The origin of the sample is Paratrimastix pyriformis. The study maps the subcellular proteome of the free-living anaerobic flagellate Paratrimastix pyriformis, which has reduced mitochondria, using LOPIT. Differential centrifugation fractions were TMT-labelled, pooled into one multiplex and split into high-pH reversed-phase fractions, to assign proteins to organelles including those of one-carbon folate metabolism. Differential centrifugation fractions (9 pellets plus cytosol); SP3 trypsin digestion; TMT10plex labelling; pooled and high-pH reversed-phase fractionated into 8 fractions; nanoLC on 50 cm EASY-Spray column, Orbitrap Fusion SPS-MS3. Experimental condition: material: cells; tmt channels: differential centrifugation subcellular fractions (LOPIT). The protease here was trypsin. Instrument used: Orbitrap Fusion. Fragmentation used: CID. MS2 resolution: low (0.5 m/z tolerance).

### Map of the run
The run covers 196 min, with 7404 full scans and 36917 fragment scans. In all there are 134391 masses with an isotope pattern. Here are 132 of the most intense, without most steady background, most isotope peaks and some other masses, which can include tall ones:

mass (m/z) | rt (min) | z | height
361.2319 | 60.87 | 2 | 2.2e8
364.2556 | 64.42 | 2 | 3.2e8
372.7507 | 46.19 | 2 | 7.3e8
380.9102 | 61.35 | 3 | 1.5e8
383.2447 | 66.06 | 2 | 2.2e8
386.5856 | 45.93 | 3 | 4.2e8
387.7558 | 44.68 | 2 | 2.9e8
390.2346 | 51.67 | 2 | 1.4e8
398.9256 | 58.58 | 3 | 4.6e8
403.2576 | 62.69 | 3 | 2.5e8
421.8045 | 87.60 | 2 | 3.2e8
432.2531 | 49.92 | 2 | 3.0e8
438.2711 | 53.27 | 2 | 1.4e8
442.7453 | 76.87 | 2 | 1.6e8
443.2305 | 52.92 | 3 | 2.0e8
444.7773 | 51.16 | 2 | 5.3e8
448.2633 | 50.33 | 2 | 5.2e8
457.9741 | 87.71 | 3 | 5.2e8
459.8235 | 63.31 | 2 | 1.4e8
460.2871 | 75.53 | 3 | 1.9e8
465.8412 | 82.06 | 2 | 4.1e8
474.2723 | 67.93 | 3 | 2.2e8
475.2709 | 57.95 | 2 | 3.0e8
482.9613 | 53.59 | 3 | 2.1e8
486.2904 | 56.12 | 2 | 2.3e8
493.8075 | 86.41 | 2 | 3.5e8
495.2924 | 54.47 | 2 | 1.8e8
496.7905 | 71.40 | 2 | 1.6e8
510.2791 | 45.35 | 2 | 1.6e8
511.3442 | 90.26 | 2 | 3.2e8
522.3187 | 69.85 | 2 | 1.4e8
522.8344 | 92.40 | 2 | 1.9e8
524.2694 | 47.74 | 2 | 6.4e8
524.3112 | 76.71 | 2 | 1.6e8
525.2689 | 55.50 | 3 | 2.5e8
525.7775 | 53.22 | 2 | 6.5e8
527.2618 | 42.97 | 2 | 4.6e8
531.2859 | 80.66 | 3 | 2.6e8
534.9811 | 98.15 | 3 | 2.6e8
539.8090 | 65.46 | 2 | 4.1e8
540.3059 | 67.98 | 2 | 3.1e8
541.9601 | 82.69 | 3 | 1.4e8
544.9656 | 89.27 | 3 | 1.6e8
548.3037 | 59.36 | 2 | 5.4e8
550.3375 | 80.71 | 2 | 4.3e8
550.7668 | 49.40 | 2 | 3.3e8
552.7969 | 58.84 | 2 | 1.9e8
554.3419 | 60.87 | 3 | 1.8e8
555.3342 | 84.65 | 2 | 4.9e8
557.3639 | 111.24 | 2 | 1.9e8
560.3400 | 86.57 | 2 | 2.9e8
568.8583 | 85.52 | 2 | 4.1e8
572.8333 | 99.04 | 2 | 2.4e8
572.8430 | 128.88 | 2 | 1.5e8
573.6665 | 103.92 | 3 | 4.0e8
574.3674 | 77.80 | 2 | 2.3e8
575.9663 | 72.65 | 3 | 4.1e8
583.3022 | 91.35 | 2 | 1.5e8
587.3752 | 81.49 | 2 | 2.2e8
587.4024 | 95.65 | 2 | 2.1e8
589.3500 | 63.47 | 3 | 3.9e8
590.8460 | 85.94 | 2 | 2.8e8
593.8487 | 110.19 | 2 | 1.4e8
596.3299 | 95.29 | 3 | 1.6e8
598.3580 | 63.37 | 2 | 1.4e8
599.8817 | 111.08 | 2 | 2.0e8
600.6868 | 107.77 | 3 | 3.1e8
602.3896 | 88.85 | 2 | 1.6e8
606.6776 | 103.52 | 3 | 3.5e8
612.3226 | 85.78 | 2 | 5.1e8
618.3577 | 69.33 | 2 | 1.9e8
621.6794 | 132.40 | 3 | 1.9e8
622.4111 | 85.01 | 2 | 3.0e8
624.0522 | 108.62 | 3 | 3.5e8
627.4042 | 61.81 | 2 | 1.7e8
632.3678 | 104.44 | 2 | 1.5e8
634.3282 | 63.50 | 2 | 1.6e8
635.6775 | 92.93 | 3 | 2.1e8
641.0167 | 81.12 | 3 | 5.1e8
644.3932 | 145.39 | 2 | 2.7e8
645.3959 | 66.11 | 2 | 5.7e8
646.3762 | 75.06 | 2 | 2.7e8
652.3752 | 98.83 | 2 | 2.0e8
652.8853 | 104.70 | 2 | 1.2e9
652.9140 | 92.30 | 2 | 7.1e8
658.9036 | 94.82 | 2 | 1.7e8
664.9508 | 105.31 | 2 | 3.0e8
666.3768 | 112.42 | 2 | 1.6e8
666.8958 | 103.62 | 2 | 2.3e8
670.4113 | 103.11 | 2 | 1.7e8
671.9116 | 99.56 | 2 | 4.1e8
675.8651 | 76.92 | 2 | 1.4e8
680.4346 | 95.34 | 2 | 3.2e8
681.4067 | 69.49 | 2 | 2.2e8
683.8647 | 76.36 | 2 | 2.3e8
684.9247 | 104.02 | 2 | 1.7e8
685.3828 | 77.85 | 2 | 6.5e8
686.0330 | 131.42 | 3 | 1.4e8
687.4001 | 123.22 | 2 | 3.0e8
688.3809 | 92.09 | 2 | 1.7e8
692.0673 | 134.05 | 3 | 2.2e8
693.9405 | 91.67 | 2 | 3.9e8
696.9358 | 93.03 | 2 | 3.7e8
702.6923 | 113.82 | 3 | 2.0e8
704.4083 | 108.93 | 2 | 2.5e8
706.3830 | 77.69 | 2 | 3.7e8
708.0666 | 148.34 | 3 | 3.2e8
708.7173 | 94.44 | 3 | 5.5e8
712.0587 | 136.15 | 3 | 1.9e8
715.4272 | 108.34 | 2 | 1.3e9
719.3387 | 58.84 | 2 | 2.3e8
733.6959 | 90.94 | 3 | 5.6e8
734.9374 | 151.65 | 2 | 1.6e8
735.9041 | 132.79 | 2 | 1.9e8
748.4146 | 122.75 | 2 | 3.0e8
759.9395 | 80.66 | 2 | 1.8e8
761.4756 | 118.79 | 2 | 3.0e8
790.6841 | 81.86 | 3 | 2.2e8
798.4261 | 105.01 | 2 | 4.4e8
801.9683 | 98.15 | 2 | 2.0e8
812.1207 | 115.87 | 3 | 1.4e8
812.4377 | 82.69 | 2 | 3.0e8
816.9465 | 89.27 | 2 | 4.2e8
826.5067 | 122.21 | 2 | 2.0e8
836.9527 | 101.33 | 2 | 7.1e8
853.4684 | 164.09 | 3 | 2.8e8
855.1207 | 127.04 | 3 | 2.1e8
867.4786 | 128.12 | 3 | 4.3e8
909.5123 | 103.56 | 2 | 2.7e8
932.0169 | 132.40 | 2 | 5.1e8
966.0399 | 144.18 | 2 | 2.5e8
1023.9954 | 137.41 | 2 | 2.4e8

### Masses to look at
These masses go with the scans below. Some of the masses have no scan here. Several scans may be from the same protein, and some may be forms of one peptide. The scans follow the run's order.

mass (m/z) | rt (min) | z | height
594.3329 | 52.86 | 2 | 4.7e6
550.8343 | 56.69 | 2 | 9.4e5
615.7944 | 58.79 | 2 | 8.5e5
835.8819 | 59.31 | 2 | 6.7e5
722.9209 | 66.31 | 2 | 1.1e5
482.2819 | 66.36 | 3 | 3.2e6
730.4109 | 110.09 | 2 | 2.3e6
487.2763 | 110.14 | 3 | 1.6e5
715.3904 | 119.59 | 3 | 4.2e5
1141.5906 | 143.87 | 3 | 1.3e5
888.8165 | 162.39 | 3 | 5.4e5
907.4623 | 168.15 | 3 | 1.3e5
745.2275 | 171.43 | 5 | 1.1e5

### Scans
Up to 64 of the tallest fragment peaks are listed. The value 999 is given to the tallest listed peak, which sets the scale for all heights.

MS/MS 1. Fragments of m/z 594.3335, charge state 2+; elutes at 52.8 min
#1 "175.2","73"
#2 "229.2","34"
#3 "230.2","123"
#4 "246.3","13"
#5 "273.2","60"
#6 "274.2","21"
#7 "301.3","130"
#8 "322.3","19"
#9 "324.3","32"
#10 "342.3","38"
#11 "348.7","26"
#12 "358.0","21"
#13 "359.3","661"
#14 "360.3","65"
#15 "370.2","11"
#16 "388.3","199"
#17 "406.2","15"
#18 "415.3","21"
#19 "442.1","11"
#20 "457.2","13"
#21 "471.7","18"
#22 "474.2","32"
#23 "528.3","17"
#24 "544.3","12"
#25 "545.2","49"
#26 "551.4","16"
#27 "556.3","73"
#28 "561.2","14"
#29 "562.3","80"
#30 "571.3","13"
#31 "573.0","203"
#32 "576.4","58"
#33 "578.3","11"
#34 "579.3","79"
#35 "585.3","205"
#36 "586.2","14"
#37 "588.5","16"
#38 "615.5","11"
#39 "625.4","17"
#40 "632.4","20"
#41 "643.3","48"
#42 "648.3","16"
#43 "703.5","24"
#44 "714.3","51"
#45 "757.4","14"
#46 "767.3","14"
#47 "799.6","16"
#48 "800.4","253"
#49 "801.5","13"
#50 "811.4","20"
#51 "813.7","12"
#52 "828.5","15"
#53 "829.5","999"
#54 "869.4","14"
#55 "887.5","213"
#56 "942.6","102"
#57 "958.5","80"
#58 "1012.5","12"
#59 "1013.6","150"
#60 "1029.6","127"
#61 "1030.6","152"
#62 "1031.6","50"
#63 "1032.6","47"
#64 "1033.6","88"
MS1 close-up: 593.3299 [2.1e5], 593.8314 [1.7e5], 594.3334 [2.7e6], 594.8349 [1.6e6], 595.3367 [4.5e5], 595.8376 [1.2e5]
Call: [TMT6plex]-ASPASADLAR (99%)
Ions assigned:
#1 "175.2","73" (y1)
#2 "229.2","34" (y2-NH3)
#3 "230.2","123" (?)
#4 "246.3","13" (?)
#5 "273.2","60" (?)
#6 "274.2","21" (?)
#7 "301.3","130" (b1)
#8 "322.3","19" (?)
#9 "324.3","32" (?)
#10 "342.3","38" (y3-NH3)
#11 "348.7","26" (?)
#12 "358.0","21" (?)
#13 "359.3","661" (y3)
#14 "360.3","65" (?)
#15 "370.2","11" (?)
#16 "388.3","199" (b2)
#17 "406.2","15" (?)
#18 "415.3","21" (?)
#19 "442.1","11" (?)
#20 "457.2","13" (?)
#21 "471.7","18" (?)
#22 "474.2","32" (y4)
#23 "528.3","17" (?)
#24 "544.3","12" (?)
#25 "545.2","49" (y5)
#26 "551.4","16" (?)
#27 "556.3","73" (b4)
#28 "561.2","14" (?)
#29 "562.3","80" (?)
#30 "571.3","13" (?)
#31 "573.0","203" (?)
#32 "576.4","58" (?)
#33 "578.3","11" (?)
#34 "579.3","79" (?)
#35 "585.3","205" (precursor-H2O(2+))
#36 "586.2","14" (?)
#37 "588.5","16" (?)
#38 "615.5","11" (?)
#39 "625.4","17" (?)
#40 "632.4","20" (?)
#41 "643.3","48" (b5)
#42 "648.3","16" (?)
#43 "703.5","24" (y7)
#44 "714.3","51" (?)
#45 "757.4","14" (?)
#46 "767.3","14" (?)
#47 "799.6","16" (?)
#48 "800.4","253" (y8)
#49 "801.5","13" (?)
#50 "811.4","20" (?)
#51 "813.7","12" (?)
#52 "828.5","15" (?)
#53 "829.5","999" (b7)
#54 "869.4","14" (?)
#55 "887.5","213" (y9)
#56 "942.6","102" (b8)
#57 "958.5","80" (?)
#58 "1012.5","12" (?)
#59 "1013.6","150" (b9)
#60 "1029.6","127" (?)
#61 "1030.6","152" (?)
#62 "1031.6","50" (?)
#63 "1032.6","47" (?)
#64 "1033.6","88" (?)

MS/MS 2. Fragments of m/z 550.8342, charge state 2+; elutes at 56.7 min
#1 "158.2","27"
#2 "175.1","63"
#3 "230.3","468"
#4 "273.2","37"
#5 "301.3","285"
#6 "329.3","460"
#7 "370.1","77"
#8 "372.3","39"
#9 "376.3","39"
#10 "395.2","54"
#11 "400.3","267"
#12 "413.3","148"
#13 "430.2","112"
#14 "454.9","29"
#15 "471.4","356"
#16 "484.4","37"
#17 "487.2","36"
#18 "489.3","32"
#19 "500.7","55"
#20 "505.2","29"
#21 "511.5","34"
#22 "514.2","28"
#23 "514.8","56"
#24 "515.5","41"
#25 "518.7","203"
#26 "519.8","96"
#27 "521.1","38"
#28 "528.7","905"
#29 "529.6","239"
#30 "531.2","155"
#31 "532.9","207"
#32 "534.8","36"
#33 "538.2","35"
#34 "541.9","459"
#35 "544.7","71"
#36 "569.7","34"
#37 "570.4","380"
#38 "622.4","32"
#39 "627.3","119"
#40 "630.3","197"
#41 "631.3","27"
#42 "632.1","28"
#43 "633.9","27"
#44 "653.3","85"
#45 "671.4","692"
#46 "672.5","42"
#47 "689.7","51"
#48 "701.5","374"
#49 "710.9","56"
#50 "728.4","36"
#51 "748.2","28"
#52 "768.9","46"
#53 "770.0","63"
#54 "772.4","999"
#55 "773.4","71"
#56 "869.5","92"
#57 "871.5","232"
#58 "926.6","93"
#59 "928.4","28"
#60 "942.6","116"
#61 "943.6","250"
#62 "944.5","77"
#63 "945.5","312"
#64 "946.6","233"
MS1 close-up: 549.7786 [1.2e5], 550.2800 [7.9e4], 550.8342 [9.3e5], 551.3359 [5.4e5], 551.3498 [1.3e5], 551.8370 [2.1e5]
Call: [TMT6plex]-VAAVTPTGR (99%)
Ions assigned:
#1 "158.2","27" (y1-NH3)
#2 "175.1","63" (y1)
#3 "230.3","468" (?)
#4 "273.2","37" (?)
#5 "301.3","285" (a1)
#6 "329.3","460" (b1)
#7 "370.1","77" (?)
#8 "372.3","39" (a2)
#9 "376.3","39" (?)
#10 "395.2","54" (?)
#11 "400.3","267" (b2)
#12 "413.3","148" (y4-NH3)
#13 "430.2","112" (y4)
#14 "454.9","29" (?)
#15 "471.4","356" (b3)
#16 "484.4","37" (?)
#17 "487.2","36" (?)
#18 "489.3","32" (?)
#19 "500.7","55" (?)
#20 "505.2","29" (?)
#21 "511.5","34" (?)
#22 "514.2","28" (y5-NH3)
#23 "514.8","56" (?)
#24 "515.5","41" (?)
#25 "518.7","203" (?)
#26 "519.8","96" (?)
#27 "521.1","38" (?)
#28 "528.7","905" (?)
#29 "529.6","239" (?)
#30 "531.2","155" (y5)
#31 "532.9","207" (?)
#32 "534.8","36" (?)
#33 "538.2","35" (?)
#34 "541.9","459" (precursor-H2O(2+))
#35 "544.7","71" (?)
#36 "569.7","34" (?)
#37 "570.4","380" (b4)
#38 "622.4","32" (?)
#39 "627.3","119" (?)
#40 "630.3","197" (y6)
#41 "631.3","27" (y6+i)
#42 "632.1","28" (?)
#43 "633.9","27" (?)
#44 "653.3","85" (?)
#45 "671.4","692" (b5)
#46 "672.5","42" (b5+i)
#47 "689.7","51" (?)
#48 "701.5","374" (y7)
#49 "710.9","56" (?)
#50 "728.4","36" (?)
#51 "748.2","28" (?)
#52 "768.9","46" (?)
#53 "770.0","63" (?)
#54 "772.4","999" (y8)
#55 "773.4","71" (y8+i)
#56 "869.5","92" (b7)
#57 "871.5","232" (?)
#58 "926.6","93" (b8)
#59 "928.4","28" (?)
#60 "942.6","116" (?)
#61 "943.6","250" (?)
#62 "944.5","77" (?)
#63 "945.5","312" (?)
#64 "946.6","233" (?)

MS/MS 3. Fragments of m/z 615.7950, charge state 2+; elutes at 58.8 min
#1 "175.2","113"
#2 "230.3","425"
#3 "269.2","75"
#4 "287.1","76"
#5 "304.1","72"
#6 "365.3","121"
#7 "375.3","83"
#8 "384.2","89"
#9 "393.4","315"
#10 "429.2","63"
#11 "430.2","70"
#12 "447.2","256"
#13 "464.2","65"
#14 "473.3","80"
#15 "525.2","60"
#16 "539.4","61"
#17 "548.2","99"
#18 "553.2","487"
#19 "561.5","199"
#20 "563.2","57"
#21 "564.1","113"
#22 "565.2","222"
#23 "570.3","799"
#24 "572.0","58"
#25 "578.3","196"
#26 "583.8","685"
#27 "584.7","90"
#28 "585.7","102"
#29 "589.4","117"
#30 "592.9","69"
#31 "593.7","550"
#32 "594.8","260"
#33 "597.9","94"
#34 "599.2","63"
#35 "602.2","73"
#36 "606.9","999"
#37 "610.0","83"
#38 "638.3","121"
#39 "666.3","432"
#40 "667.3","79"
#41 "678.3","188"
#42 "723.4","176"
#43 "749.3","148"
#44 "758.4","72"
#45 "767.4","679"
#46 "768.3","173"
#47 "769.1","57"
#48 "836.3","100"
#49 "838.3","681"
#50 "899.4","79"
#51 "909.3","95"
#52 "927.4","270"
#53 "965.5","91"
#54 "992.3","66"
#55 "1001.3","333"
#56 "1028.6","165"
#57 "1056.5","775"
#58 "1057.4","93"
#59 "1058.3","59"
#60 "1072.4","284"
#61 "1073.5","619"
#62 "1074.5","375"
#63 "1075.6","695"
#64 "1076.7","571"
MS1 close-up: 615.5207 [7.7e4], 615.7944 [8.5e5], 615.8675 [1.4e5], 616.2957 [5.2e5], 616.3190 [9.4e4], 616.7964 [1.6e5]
Call: [TMT6plex]-YC[Carbamidomethyl]LTC[Carbamidomethyl]ER (99%)
Ions assigned:
#1 "175.2","113" (y1)
#2 "230.3","425" (?)
#3 "269.2","75" (?)
#4 "287.1","76" (y2-NH3)
#5 "304.1","72" (y2)
#6 "365.3","121" (a1)
#7 "375.3","83" (?)
#8 "384.2","89" (?)
#9 "393.4","315" (b1)
#10 "429.2","63" (?)
#11 "430.2","70" (?)
#12 "447.2","256" (y3-NH3)
#13 "464.2","65" (y3)
#14 "473.3","80" (?)
#15 "525.2","60" (a2)
#16 "539.4","61" (?)
#17 "548.2","99" (y4-NH3)
#18 "553.2","487" (b2)
#19 "561.5","199" (?)
#20 "563.2","57" (?)
#21 "564.1","113" (?)
#22 "565.2","222" (y4)
#23 "570.3","799" (?)
#24 "572.0","58" (?)
#25 "578.3","196" (?)
#26 "583.8","685" (?)
#27 "584.7","90" (?)
#28 "585.7","102" (?)
#29 "589.4","117" (?)
#30 "592.9","69" (?)
#31 "593.7","550" (?)
#32 "594.8","260" (?)
#33 "597.9","94" (?)
#34 "599.2","63" (?)
#35 "602.2","73" (?)
#36 "606.9","999" (precursor-H2O(2+))
#37 "610.0","83" (?)
#38 "638.3","121" (a3)
#39 "666.3","432" (b3)
#40 "667.3","79" (b3+i)
#41 "678.3","188" (y5)
#42 "723.4","176" (?)
#43 "749.3","148" (b4-H2O)
#44 "758.4","72" (?)
#45 "767.4","679" (b4)
#46 "768.3","173" (b4+i)
#47 "769.1","57" (?)
#48 "836.3","100" (?)
#49 "838.3","681" (y6)
#50 "899.4","79" (a5)
#51 "909.3","95" (b5-H2O)
#52 "927.4","270" (b5)
#53 "965.5","91" (?)
#54 "992.3","66" (?)
#55 "1001.3","333" (?)
#56 "1028.6","165" (?)
#57 "1056.5","775" (b6)
#58 "1057.4","93" (b6+i)
#59 "1058.3","59" (?)
#60 "1072.4","284" (?)
#61 "1073.5","619" (?)
#62 "1074.5","375" (?)
#63 "1075.6","695" (?)
#64 "1076.7","571" (?)

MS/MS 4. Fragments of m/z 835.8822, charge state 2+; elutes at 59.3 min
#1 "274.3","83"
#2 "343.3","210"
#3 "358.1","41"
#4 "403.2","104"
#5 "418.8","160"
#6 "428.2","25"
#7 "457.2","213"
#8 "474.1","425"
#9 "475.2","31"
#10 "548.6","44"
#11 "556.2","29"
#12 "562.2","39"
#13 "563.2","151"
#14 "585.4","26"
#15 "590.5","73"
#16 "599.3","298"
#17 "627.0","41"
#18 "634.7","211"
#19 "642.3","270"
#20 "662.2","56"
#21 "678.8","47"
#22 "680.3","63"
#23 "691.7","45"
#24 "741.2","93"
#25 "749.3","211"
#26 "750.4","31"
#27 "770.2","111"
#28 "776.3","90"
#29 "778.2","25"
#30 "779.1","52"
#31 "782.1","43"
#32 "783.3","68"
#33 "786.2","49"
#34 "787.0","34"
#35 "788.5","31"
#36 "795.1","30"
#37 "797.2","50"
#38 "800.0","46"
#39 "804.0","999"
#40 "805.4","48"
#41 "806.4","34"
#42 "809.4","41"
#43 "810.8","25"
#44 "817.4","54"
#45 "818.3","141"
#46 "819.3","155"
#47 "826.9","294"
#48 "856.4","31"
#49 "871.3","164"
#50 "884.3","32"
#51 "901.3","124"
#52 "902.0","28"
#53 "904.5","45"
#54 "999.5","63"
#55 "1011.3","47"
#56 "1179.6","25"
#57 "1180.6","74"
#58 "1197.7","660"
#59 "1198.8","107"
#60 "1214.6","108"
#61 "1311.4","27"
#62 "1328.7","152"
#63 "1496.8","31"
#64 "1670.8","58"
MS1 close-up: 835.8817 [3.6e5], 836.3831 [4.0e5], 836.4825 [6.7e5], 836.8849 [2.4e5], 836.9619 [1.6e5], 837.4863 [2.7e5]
Call: [Acetyl]-MDNAPTQTQGQNPAR (99%)
Ions assigned:
#1 "274.3","83" (?)
#2 "343.3","210" (y3)
#3 "358.1","41" (?)
#4 "403.2","104" (b3)
#5 "418.8","160" (?)
#6 "428.2","25" (?)
#7 "457.2","213" (y4 or b4-NH3)
#8 "474.1","425" (b4)
#9 "475.2","31" (b4+i)
#10 "548.6","44" (?)
#11 "556.2","29" (?)
#12 "562.2","39" (?)
#13 "563.2","151" (?)
#14 "585.4","26" (y5)
#15 "590.5","73" (?)
#16 "599.3","298" (y11(2+))
#17 "627.0","41" (?)
#18 "634.7","211" (y12(2+))
#19 "642.3","270" (y6)
#20 "662.2","56" (?)
#21 "678.8","47" (?)
#22 "680.3","63" (?)
#23 "691.7","45" (?)
#24 "741.2","93" (?)
#25 "749.3","211" (y14(2+))
#26 "750.4","31" (?)
#27 "770.2","111" (y7)
#28 "776.3","90" (?)
#29 "778.2","25" (?)
#30 "779.1","52" (?)
#31 "782.1","43" (?)
#32 "783.3","68" (b7-NH3)
#33 "786.2","49" (?)
#34 "787.0","34" (?)
#35 "788.5","31" (?)
#36 "795.1","30" (?)
#37 "797.2","50" (?)
#38 "800.0","46" (?)
#39 "804.0","999" (?)
#40 "805.4","48" (?)
#41 "806.4","34" (?)
#42 "809.4","41" (?)
#43 "810.8","25" (?)
#44 "817.4","54" (?)
#45 "818.3","141" (?)
#46 "819.3","155" (?)
#47 "826.9","294" (precursor-H2O(2+))
#48 "856.4","31" (?)
#49 "871.3","164" (y8)
#50 "884.3","32" (b8-NH3)
#51 "901.3","124" (b8)
#52 "902.0","28" (?)
#53 "904.5","45" (?)
#54 "999.5","63" (y9)
#55 "1011.3","47" (b9-H2O)
#56 "1179.6","25" (y11-H2O)
#57 "1180.6","74" (y11-NH3)
#58 "1197.7","660" (y11)
#59 "1198.8","107" (y11+i)
#60 "1214.6","108" (b11)
#61 "1311.4","27" (b12-NH3)
#62 "1328.7","152" (b12)
#63 "1496.8","31" (b14)
#64 "1670.8","58" (?)

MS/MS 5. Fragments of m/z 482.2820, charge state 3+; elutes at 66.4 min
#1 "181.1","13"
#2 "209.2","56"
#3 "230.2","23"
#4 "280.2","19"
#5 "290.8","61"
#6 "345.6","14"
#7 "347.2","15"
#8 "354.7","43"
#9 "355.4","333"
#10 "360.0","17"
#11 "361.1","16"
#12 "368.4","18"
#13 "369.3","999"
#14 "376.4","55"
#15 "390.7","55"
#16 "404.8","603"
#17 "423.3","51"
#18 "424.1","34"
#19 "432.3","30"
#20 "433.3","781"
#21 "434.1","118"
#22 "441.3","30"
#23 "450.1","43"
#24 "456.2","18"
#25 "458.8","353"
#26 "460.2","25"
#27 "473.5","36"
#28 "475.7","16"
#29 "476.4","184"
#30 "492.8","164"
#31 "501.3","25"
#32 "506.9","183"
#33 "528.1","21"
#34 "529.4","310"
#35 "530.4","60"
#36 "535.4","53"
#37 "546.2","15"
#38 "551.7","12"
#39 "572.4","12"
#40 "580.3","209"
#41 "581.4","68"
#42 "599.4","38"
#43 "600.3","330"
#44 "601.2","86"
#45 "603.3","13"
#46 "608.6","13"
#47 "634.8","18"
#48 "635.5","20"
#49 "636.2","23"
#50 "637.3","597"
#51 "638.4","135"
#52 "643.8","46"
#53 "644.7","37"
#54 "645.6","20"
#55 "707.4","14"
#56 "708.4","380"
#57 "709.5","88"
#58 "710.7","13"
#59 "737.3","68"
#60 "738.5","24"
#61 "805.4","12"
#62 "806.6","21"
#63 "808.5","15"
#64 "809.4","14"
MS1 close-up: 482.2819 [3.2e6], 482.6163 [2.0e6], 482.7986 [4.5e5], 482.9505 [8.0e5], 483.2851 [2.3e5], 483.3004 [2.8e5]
Call: [TMT6plex]-LGEAHAGFGK[TMT6plex] (99%)
Ions assigned:
#1 "181.1","13" (?)
#2 "209.2","56" (?)
#3 "230.2","23" (?)
#4 "280.2","19" (?)
#5 "290.8","61" (?)
#6 "345.6","14" (?)
#7 "347.2","15" (?)
#8 "354.7","43" (y5(2+))
#9 "355.4","333" (?)
#10 "360.0","17" (?)
#11 "361.1","16" (?)
#12 "368.4","18" (?)
#13 "369.3","999" (b5(2+))
#14 "376.4","55" (y1)
#15 "390.7","55" (?)
#16 "404.8","603" (b6(2+))
#17 "423.3","51" (y6(2+))
#18 "424.1","34" (?)
#19 "432.3","30" (?)
#20 "433.3","781" (y2)
#21 "434.1","118" (y2+i)
#22 "441.3","30" (?)
#23 "450.1","43" (?)
#24 "456.2","18" (?)
#25 "458.8","353" (y7(2+))
#26 "460.2","25" (?)
#27 "473.5","36" (?)
#28 "475.7","16" (?)
#29 "476.4","184" (precursor-H2O(3+))
#30 "492.8","164" (?)
#31 "501.3","25" (a3)
#32 "506.9","183" (b8(2+))
#33 "528.1","21" (?)
#34 "529.4","310" (b3)
#35 "530.4","60" (b3+i)
#36 "535.4","53" (b9(2+))
#37 "546.2","15" (?)
#38 "551.7","12" (?)
#39 "572.4","12" (?)
#40 "580.3","209" (y3)
#41 "581.4","68" (y3+i)
#42 "599.4","38" (?)
#43 "600.3","330" (b4)
#44 "601.2","86" (b4+i)
#45 "603.3","13" (?)
#46 "608.6","13" (?)
#47 "634.8","18" (?)
#48 "635.5","20" (?)
#49 "636.2","23" (?)
#50 "637.3","597" (y4)
#51 "638.4","135" (y4+i)
#52 "643.8","46" (?)
#53 "644.7","37" (?)
#54 "645.6","20" (?)
#55 "707.4","14" (?)
#56 "708.4","380" (y5)
#57 "709.5","88" (y5+i)
#58 "710.7","13" (?)
#59 "737.3","68" (b5)
#60 "738.5","24" (b5+i)
#61 "805.4","12" (?)
#62 "806.6","21" (?)
#63 "808.5","15" (?)
#64 "809.4","14" (?)

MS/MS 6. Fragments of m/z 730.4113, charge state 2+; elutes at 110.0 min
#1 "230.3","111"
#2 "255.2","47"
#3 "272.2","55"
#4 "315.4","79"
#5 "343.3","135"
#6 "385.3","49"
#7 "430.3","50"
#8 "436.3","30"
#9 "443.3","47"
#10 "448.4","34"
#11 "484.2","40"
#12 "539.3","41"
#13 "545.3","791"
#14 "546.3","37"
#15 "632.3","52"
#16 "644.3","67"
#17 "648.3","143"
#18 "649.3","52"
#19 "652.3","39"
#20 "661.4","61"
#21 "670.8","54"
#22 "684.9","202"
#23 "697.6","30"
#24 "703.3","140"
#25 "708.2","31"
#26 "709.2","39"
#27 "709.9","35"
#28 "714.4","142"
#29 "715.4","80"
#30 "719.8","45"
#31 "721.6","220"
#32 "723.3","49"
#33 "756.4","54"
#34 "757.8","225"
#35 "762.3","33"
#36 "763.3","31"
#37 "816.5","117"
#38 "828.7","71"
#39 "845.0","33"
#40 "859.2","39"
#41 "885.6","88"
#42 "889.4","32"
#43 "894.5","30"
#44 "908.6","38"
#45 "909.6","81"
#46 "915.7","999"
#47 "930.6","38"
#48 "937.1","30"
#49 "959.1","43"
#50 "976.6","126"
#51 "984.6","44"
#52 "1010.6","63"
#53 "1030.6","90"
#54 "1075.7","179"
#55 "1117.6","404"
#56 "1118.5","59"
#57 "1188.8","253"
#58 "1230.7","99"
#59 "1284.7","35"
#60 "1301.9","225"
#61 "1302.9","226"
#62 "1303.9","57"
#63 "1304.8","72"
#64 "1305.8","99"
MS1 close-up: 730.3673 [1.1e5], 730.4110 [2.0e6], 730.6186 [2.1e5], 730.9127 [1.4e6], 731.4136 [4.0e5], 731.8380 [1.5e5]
Call: [TMT6plex]-LSDSALC[Carbamidomethyl]VLPR (99%)
Ions assigned:
#1 "230.3","111" (?)
#2 "255.2","47" (y2-NH3)
#3 "272.2","55" (y2)
#4 "315.4","79" (a1)
#5 "343.3","135" (b1)
#6 "385.3","49" (y3)
#7 "430.3","50" (b2)
#8 "436.3","30" (?)
#9 "443.3","47" (?)
#10 "448.4","34" (?)
#11 "484.2","40" (y4)
#12 "539.3","41" (?)
#13 "545.3","791" (b3)
#14 "546.3","37" (b3+i)
#15 "632.3","52" (b4)
#16 "644.3","67" (y5)
#17 "648.3","143" (?)
#18 "649.3","52" (?)
#19 "652.3","39" (?)
#20 "661.4","61" (?)
#21 "670.8","54" (?)
#22 "684.9","202" (?)
#23 "697.6","30" (?)
#24 "703.3","140" (b5)
#25 "708.2","31" (?)
#26 "709.2","39" (?)
#27 "709.9","35" (?)
#28 "714.4","142" (?)
#29 "715.4","80" (?)
#30 "719.8","45" (?)
#31 "721.6","220" (precursor-H2O(2+))
#32 "723.3","49" (?)
#33 "756.4","54" (?)
#34 "757.8","225" (y6)
#35 "762.3","33" (?)
#36 "763.3","31" (?)
#37 "816.5","117" (b6)
#38 "828.7","71" (y7)
#39 "845.0","33" (?)
#40 "859.2","39" (?)
#41 "885.6","88" (?)
#42 "889.4","32" (?)
#43 "894.5","30" (?)
#44 "908.6","38" (?)
#45 "909.6","81" (?)
#46 "915.7","999" (y8)
#47 "930.6","38" (?)
#48 "937.1","30" (?)
#49 "959.1","43" (?)
#50 "976.6","126" (b7)
#51 "984.6","44" (?)
#52 "1010.6","63" (?)
#53 "1030.6","90" (y9)
#54 "1075.7","179" (b8)
#55 "1117.6","404" (y10)
#56 "1118.5","59" (y10+i)
#57 "1188.8","253" (b9)
#58 "1230.7","99" (?)
#59 "1284.7","35" (?)
#60 "1301.9","225" (?)
#61 "1302.9","226" (?)
#62 "1303.9","57" (?)
#63 "1304.8","72" (?)
#64 "1305.8","99" (?)

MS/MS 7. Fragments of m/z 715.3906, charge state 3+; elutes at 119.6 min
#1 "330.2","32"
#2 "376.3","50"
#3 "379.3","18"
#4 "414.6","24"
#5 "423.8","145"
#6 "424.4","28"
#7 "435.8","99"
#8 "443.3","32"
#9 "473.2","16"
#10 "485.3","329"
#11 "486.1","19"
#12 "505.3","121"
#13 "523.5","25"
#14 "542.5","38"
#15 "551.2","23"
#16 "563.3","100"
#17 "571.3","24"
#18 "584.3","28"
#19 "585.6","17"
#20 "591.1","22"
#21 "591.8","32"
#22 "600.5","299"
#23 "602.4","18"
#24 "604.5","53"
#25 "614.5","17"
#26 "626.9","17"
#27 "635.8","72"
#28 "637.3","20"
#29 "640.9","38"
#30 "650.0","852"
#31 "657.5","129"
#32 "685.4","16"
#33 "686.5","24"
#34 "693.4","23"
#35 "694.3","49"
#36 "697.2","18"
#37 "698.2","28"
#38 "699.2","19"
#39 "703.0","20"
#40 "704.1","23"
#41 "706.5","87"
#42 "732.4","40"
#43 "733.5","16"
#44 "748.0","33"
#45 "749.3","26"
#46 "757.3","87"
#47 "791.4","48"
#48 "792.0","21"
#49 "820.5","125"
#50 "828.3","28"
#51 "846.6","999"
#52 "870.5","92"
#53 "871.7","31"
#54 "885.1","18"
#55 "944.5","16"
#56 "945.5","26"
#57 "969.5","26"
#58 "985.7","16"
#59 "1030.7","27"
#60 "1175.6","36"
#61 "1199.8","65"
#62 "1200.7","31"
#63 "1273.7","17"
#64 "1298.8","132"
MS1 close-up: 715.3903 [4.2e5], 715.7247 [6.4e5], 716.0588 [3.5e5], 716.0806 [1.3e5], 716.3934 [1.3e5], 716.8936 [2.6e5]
Call: [TMT6plex]-VNVGSALVDDVPVSPQYR (99%)
Ions assigned:
#1 "330.2","32" (?)
#2 "376.3","50" (?)
#3 "379.3","18" (?)
#4 "414.6","24" (?)
#5 "423.8","145" (y7(2+))
#6 "424.4","28" (?)
#7 "435.8","99" (b7(2+))
#8 "443.3","32" (b2)
#9 "473.2","16" (?)
#10 "485.3","329" (b8(2+))
#11 "486.1","19" (?)
#12 "505.3","121" (?)
#13 "523.5","25" (?)
#14 "542.5","38" (b3)
#15 "551.2","23" (?)
#16 "563.3","100" (y4)
#17 "571.3","24" (?)
#18 "584.3","28" (?)
#19 "585.6","17" (?)
#20 "591.1","22" (?)
#21 "591.8","32" (?)
#22 "600.5","299" (b10(2+))
#23 "602.4","18" (?)
#24 "604.5","53" (?)
#25 "614.5","17" (?)
#26 "626.9","17" (?)
#27 "635.8","72" (?)
#28 "637.3","20" (?)
#29 "640.9","38" (b11-H2O(2+))
#30 "650.0","852" (b11(2+))
#31 "657.5","129" (?)
#32 "685.4","16" (?)
#33 "686.5","24" (b5)
#34 "693.4","23" (?)
#35 "694.3","49" (?)
#36 "697.2","18" (?)
#37 "698.2","28" (?)
#38 "699.2","19" (?)
#39 "703.0","20" (?)
#40 "704.1","23" (?)
#41 "706.5","87" (?)
#42 "732.4","40" (y6-NH3)
#43 "733.5","16" (y6-NH3+i)
#44 "748.0","33" (b13(2+))
#45 "749.3","26" (y6)
#46 "757.3","87" (b6)
#47 "791.4","48" (b14(2+))
#48 "792.0","21" (?)
#49 "820.5","125" (?)
#50 "828.3","28" (?)
#51 "846.6","999" (y7)
#52 "870.5","92" (b7)
#53 "871.7","31" (b7+i)
#54 "885.1","18" (?)
#55 "944.5","16" (?)
#56 "945.5","26" (y8)
#57 "969.5","26" (b8)
#58 "985.7","16" (?)
#59 "1030.7","27" (?)
#60 "1175.6","36" (y10)
#61 "1199.8","65" (b10)
#62 "1200.7","31" (b10+i)
#63 "1273.7","17" (?)
#64 "1298.8","132" (b11)

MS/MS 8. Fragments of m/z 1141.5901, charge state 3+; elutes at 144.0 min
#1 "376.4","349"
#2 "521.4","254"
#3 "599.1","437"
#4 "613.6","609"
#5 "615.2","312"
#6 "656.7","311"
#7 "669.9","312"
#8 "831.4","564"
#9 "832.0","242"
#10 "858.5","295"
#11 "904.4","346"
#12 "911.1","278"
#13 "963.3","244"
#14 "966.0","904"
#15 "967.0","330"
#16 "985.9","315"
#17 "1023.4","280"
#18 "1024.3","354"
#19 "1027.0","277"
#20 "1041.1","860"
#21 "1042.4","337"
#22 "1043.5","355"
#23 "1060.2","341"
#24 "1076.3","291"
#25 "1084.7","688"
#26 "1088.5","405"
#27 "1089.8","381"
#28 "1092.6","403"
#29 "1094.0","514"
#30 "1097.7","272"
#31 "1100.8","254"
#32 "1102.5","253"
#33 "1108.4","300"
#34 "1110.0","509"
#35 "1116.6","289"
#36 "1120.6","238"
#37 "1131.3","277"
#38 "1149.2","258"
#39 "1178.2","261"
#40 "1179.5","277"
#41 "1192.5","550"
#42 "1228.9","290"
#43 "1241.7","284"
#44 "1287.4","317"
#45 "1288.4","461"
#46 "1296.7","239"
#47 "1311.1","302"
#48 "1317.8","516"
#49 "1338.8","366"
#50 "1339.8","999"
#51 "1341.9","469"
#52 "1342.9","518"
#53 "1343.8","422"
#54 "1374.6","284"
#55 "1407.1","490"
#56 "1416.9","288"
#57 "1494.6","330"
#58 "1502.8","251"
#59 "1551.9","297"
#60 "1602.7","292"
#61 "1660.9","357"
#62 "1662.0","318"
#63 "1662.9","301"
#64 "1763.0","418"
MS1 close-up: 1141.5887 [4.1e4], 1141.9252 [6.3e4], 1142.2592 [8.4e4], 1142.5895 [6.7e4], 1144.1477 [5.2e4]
Call: [TMT6plex]-LNGTTDAADHLPLITGTC[Carbamidomethyl]PGFVC[Carbamidomethyl]YLEK[TMT6plex] picked at isotope +1 (75%)
Ions assigned:
#1 "376.4","349" (y1)
#2 "521.4","254" (?)
#3 "599.1","437" (?)
#4 "613.6","609" (b10(2+))
#5 "615.2","312" (?)
#6 "656.7","311" (?)
#7 "669.9","312" (b11(2+))
#8 "831.4","564" (b6 or b14(2+))
#9 "832.0","242" (?)
#10 "858.5","295" (?)
#11 "904.4","346" (?)
#12 "911.1","278" (?)
#13 "963.3","244" (?)
#14 "966.0","904" (?)
#15 "967.0","330" (?)
#16 "985.9","315" (?)
#17 "1023.4","280" (?)
#18 "1024.3","354" (?)
#19 "1027.0","277" (?)
#20 "1041.1","860" (b18(2+))
#21 "1042.4","337" (y16(2+))
#22 "1043.5","355" (?)
#23 "1060.2","341" (?)
#24 "1076.3","291" (?)
#25 "1084.7","688" (?)
#26 "1088.5","405" (b9)
#27 "1089.8","381" (b19(2+))
#28 "1092.6","403" (?)
#29 "1094.0","514" (?)
#30 "1097.7","272" (?)
#31 "1100.8","254" (?)
#32 "1102.5","253" (?)
#33 "1108.4","300" (?)
#34 "1110.0","509" (?)
#35 "1116.6","289" (?)
#36 "1120.6","238" (?)
#37 "1131.3","277" (?)
#38 "1149.2","258" (?)
#39 "1178.2","261" (?)
#40 "1179.5","277" (?)
#41 "1192.5","550" (?)
#42 "1228.9","290" (?)
#43 "1241.7","284" (?)
#44 "1287.4","317" (?)
#45 "1288.4","461" (?)
#46 "1296.7","239" (y21(2+))
#47 "1311.1","302" (?)
#48 "1317.8","516" (?)
#49 "1338.8","366" (b11)
#50 "1339.8","999" (?)
#51 "1341.9","469" (y9)
#52 "1342.9","518" (?)
#53 "1343.8","422" (?)
#54 "1374.6","284" (?)
#55 "1407.1","490" (?)
#56 "1416.9","288" (?)
#57 "1494.6","330" (?)
#58 "1502.8","251" (?)
#59 "1551.9","297" (?)
#60 "1602.7","292" (y11)
#61 "1660.9","357" (?)
#62 "1662.0","318" (?)
#63 "1662.9","301" (?)
#64 "1763.0","418" (b15)

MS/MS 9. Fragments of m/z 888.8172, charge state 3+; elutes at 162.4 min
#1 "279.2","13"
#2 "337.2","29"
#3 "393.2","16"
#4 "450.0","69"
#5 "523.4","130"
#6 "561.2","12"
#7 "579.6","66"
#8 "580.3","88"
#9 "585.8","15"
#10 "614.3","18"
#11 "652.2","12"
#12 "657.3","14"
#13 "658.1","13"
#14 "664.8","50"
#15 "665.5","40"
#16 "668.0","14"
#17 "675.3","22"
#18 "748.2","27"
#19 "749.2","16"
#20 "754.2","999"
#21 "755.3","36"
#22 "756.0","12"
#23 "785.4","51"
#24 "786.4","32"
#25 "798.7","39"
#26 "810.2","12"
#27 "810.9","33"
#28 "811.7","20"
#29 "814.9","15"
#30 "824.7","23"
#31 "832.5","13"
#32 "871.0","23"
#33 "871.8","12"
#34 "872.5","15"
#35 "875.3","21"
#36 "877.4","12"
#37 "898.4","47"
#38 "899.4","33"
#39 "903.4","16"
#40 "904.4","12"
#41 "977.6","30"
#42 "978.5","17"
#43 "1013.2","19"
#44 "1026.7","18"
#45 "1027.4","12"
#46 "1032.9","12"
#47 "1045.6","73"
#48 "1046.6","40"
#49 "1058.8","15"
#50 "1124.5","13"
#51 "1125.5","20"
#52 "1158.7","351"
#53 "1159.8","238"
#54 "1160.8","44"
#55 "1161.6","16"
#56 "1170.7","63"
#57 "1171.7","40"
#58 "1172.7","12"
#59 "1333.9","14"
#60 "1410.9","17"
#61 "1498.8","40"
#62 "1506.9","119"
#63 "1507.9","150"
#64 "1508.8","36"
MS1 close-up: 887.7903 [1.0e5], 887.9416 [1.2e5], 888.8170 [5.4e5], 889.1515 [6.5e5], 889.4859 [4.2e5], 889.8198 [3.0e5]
Call: [TMT6plex]-AQIDQLFIPPAAPEGLVAQWDR (90%)
Ions assigned:
#1 "279.2","13" (?)
#2 "337.2","29" (?)
#3 "393.2","16" (?)
#4 "450.0","69" (?)
#5 "523.4","130" (b7(2+))
#6 "561.2","12" (?)
#7 "579.6","66" (?)
#8 "580.3","88" (b8(2+))
#9 "585.8","15" (?)
#10 "614.3","18" (?)
#11 "652.2","12" (?)
#12 "657.3","14" (?)
#13 "658.1","13" (?)
#14 "664.8","50" (?)
#15 "665.5","40" (?)
#16 "668.0","14" (?)
#17 "675.3","22" (y5)
#18 "748.2","27" (b12(2+))
#19 "749.2","16" (?)
#20 "754.2","999" (y14(2+))
#21 "755.3","36" (?)
#22 "756.0","12" (?)
#23 "785.4","51" (b5)
#24 "786.4","32" (b5+i)
#25 "798.7","39" (?)
#26 "810.2","12" (?)
#27 "810.9","33" (?)
#28 "811.7","20" (?)
#29 "814.9","15" (?)
#30 "824.7","23" (?)
#31 "832.5","13" (?)
#32 "871.0","23" (?)
#33 "871.8","12" (?)
#34 "872.5","15" (?)
#35 "875.3","21" (?)
#36 "877.4","12" (?)
#37 "898.4","47" (b6)
#38 "899.4","33" (b6+i)
#39 "903.4","16" (?)
#40 "904.4","12" (?)
#41 "977.6","30" (?)
#42 "978.5","17" (?)
#43 "1013.2","19" (?)
#44 "1026.7","18" (?)
#45 "1027.4","12" (?)
#46 "1032.9","12" (?)
#47 "1045.6","73" (b7)
#48 "1046.6","40" (b7+i)
#49 "1058.8","15" (?)
#50 "1124.5","13" (?)
#51 "1125.5","20" (?)
#52 "1158.7","351" (b8)
#53 "1159.8","238" (b8+i)
#54 "1160.8","44" (?)
#55 "1161.6","16" (?)
#56 "1170.7","63" (y10)
#57 "1171.7","40" (y10+i)
#58 "1172.7","12" (?)
#59 "1333.9","14" (?)
#60 "1410.9","17" (?)
#61 "1498.8","40" (?)
#62 "1506.9","119" (y14)
#63 "1507.9","150" (?)
#64 "1508.8","36" (?)

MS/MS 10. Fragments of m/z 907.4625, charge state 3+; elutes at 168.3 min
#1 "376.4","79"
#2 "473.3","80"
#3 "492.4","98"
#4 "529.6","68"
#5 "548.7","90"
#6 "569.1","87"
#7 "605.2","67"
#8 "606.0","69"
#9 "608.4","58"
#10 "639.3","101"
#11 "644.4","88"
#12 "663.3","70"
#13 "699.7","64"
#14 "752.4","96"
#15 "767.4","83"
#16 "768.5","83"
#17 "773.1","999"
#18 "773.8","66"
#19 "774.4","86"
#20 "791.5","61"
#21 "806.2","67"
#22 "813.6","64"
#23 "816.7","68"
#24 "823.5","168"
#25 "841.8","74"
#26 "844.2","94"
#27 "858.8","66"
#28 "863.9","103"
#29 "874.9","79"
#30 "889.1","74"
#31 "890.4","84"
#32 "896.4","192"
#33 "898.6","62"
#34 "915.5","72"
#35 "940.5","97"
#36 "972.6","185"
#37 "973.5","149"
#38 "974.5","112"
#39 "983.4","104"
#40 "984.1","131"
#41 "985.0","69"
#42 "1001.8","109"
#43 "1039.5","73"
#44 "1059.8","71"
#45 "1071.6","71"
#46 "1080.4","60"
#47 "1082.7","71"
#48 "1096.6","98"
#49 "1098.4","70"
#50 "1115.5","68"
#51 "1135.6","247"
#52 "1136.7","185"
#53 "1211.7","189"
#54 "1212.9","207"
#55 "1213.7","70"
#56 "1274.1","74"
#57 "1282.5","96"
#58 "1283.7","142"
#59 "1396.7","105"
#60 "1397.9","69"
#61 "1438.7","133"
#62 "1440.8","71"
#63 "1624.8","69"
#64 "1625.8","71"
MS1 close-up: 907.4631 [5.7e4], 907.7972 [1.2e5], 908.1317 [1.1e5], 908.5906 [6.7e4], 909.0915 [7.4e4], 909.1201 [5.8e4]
Call: [TMT6plex]-WIDEAAGYFGGLDIC[Carbamidomethyl]ALDVLHR (99%)
Ions assigned:
#1 "376.4","79" (?)
#2 "473.3","80" (?)
#3 "492.4","98" (y8(2+))
#4 "529.6","68" (?)
#5 "548.7","90" (y9(2+))
#6 "569.1","87" (?)
#7 "605.2","67" (?)
#8 "606.0","69" (?)
#9 "608.4","58" (?)
#10 "639.3","101" (y5)
#11 "644.4","88" (b3)
#12 "663.3","70" (?)
#13 "699.7","64" (?)
#14 "752.4","96" (y6)
#15 "767.4","83" (?)
#16 "768.5","83" (?)
#17 "773.1","999" (b4)
#18 "773.8","66" (?)
#19 "774.4","86" (?)
#20 "791.5","61" (?)
#21 "806.2","67" (?)
#22 "813.6","64" (?)
#23 "816.7","68" (?)
#24 "823.5","168" (y7)
#25 "841.8","74" (?)
#26 "844.2","94" (b5)
#27 "858.8","66" (?)
#28 "863.9","103" (?)
#29 "874.9","79" (y15(2+))
#30 "889.1","74" (?)
#31 "890.4","84" (?)
#32 "896.4","192" (?)
#33 "898.6","62" (?)
#34 "915.5","72" (b6)
#35 "940.5","97" (b15-H2O(2+))
#36 "972.6","185" (b7)
#37 "973.5","149" (?)
#38 "974.5","112" (?)
#39 "983.4","104" (y8)
#40 "984.1","131" (?)
#41 "985.0","69" (?)
#42 "1001.8","109" (?)
#43 "1039.5","73" (?)
#44 "1059.8","71" (?)
#45 "1071.6","71" (?)
#46 "1080.4","60" (?)
#47 "1082.7","71" (?)
#48 "1096.6","98" (y9 or y20(2+))
#49 "1098.4","70" (?)
#50 "1115.5","68" (?)
#51 "1135.6","247" (b8)
#52 "1136.7","185" (b8+i)
#53 "1211.7","189" (y10)
#54 "1212.9","207" (?)
#55 "1213.7","70" (?)
#56 "1274.1","74" (?)
#57 "1282.5","96" (b9)
#58 "1283.7","142" (?)
#59 "1396.7","105" (b11)
#60 "1397.9","69" (b11+i)
#61 "1438.7","133" (y13)
#62 "1440.8","71" (?)
#63 "1624.8","69" (b13)
#64 "1625.8","71" (b13+i)

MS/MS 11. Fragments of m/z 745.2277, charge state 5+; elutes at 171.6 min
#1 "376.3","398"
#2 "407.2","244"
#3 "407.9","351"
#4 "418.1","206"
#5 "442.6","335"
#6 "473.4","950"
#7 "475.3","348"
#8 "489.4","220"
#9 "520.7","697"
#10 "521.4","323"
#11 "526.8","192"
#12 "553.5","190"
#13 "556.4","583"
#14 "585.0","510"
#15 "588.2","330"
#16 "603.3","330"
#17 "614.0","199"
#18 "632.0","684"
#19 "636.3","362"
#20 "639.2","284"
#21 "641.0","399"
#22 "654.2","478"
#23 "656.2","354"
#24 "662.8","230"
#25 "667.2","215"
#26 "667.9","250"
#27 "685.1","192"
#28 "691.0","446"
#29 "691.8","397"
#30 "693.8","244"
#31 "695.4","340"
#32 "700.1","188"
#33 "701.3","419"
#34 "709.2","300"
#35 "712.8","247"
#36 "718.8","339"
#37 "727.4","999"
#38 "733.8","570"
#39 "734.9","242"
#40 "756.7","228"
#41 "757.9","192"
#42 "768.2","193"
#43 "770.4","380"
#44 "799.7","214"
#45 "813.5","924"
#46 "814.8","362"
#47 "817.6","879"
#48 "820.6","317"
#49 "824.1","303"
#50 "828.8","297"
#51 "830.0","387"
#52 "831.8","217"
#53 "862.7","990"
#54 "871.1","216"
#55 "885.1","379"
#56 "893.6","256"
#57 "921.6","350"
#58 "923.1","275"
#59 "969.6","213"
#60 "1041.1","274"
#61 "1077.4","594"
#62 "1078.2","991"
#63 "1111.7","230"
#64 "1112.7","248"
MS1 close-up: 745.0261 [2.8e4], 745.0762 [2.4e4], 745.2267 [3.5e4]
Call: unknown

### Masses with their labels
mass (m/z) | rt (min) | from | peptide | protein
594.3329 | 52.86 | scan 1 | [TMT6plex]-ASPASADLAR | Ammonium transporter (A0ABQ8UJU0)
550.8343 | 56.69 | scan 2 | [TMT6plex]-VAAVTPTGR | Uncharacterized protein (A0ABQ8UTD4)
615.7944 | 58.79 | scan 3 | [TMT6plex]-YC[Carbamidomethyl]LTC[Carbamidomethyl]ER | Uncharacterized protein (A0ABQ8UTD4)
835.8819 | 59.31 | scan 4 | [Acetyl]-MDNAPTQTQGQNPAR | Ammonium transporter (A0ABQ8UJU0)
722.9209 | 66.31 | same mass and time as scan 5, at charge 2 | [TMT6plex]-LGEAHAGFGK[TMT6plex] | ATP-grasp domain-containing protein (A0ABQ8UL09)
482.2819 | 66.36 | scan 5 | [TMT6plex]-LGEAHAGFGK[TMT6plex] | ATP-grasp domain-containing protein (A0ABQ8UL09)
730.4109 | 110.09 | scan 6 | [TMT6plex]-LSDSALC[Carbamidomethyl]VLPR | Ammonium transporter (A0ABQ8UJU0)
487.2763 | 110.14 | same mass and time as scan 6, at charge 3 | [TMT6plex]-LSDSALC[Carbamidomethyl]VLPR | Ammonium transporter (A0ABQ8UJU0)
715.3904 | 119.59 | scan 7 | [TMT6plex]-VNVGSALVDDVPVSPQYR | ATP-grasp domain-containing protein (A0ABQ8UL09)
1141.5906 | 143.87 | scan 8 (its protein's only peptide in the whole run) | [TMT6plex]-LNGTTDAADHLPLITGTC[Carbamidomethyl]PGFVC[Carbamidomethyl]YLEK[TMT6plex] picked at isotope +1 (uncertain) | Hydrogenase-like Nar1 protein (A0ABQ8UGR6), if the peptide is right (rests on one peptide)
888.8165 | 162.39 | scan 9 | [TMT6plex]-AQIDQLFIPPAAPEGLVAQWDR | Ammonium transporter (A0ABQ8UJU0)
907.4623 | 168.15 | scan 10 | [TMT6plex]-WIDEAAGYFGGLDIC[Carbamidomethyl]ALDVLHR | ATP-grasp domain-containing protein (A0ABQ8UL09)
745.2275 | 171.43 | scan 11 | unknown | -

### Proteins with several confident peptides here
- Scans 1, 4, 6 and 9: 4 peptides of Ammonium transporter (PAPYR_4526, A0ABQ8UJU0). These scans cover residues 1-15, 249-258, 268-289 and 392-402 of its 963 residues.
- Scans 2 and 3: 2 peptides of Uncharacterized protein (PAPYR_3268, A0ABQ8UTD4). These scans cover residues 369-375 and 1201-1209 of its 1260 residues.
- Scans 5, 7 and 10: 3 peptides of ATP-grasp domain-containing protein (PAPYR_3956, A0ABQ8UL09). These scans cover residues 203-212, 268-285 and 287-308 of its 386 residues.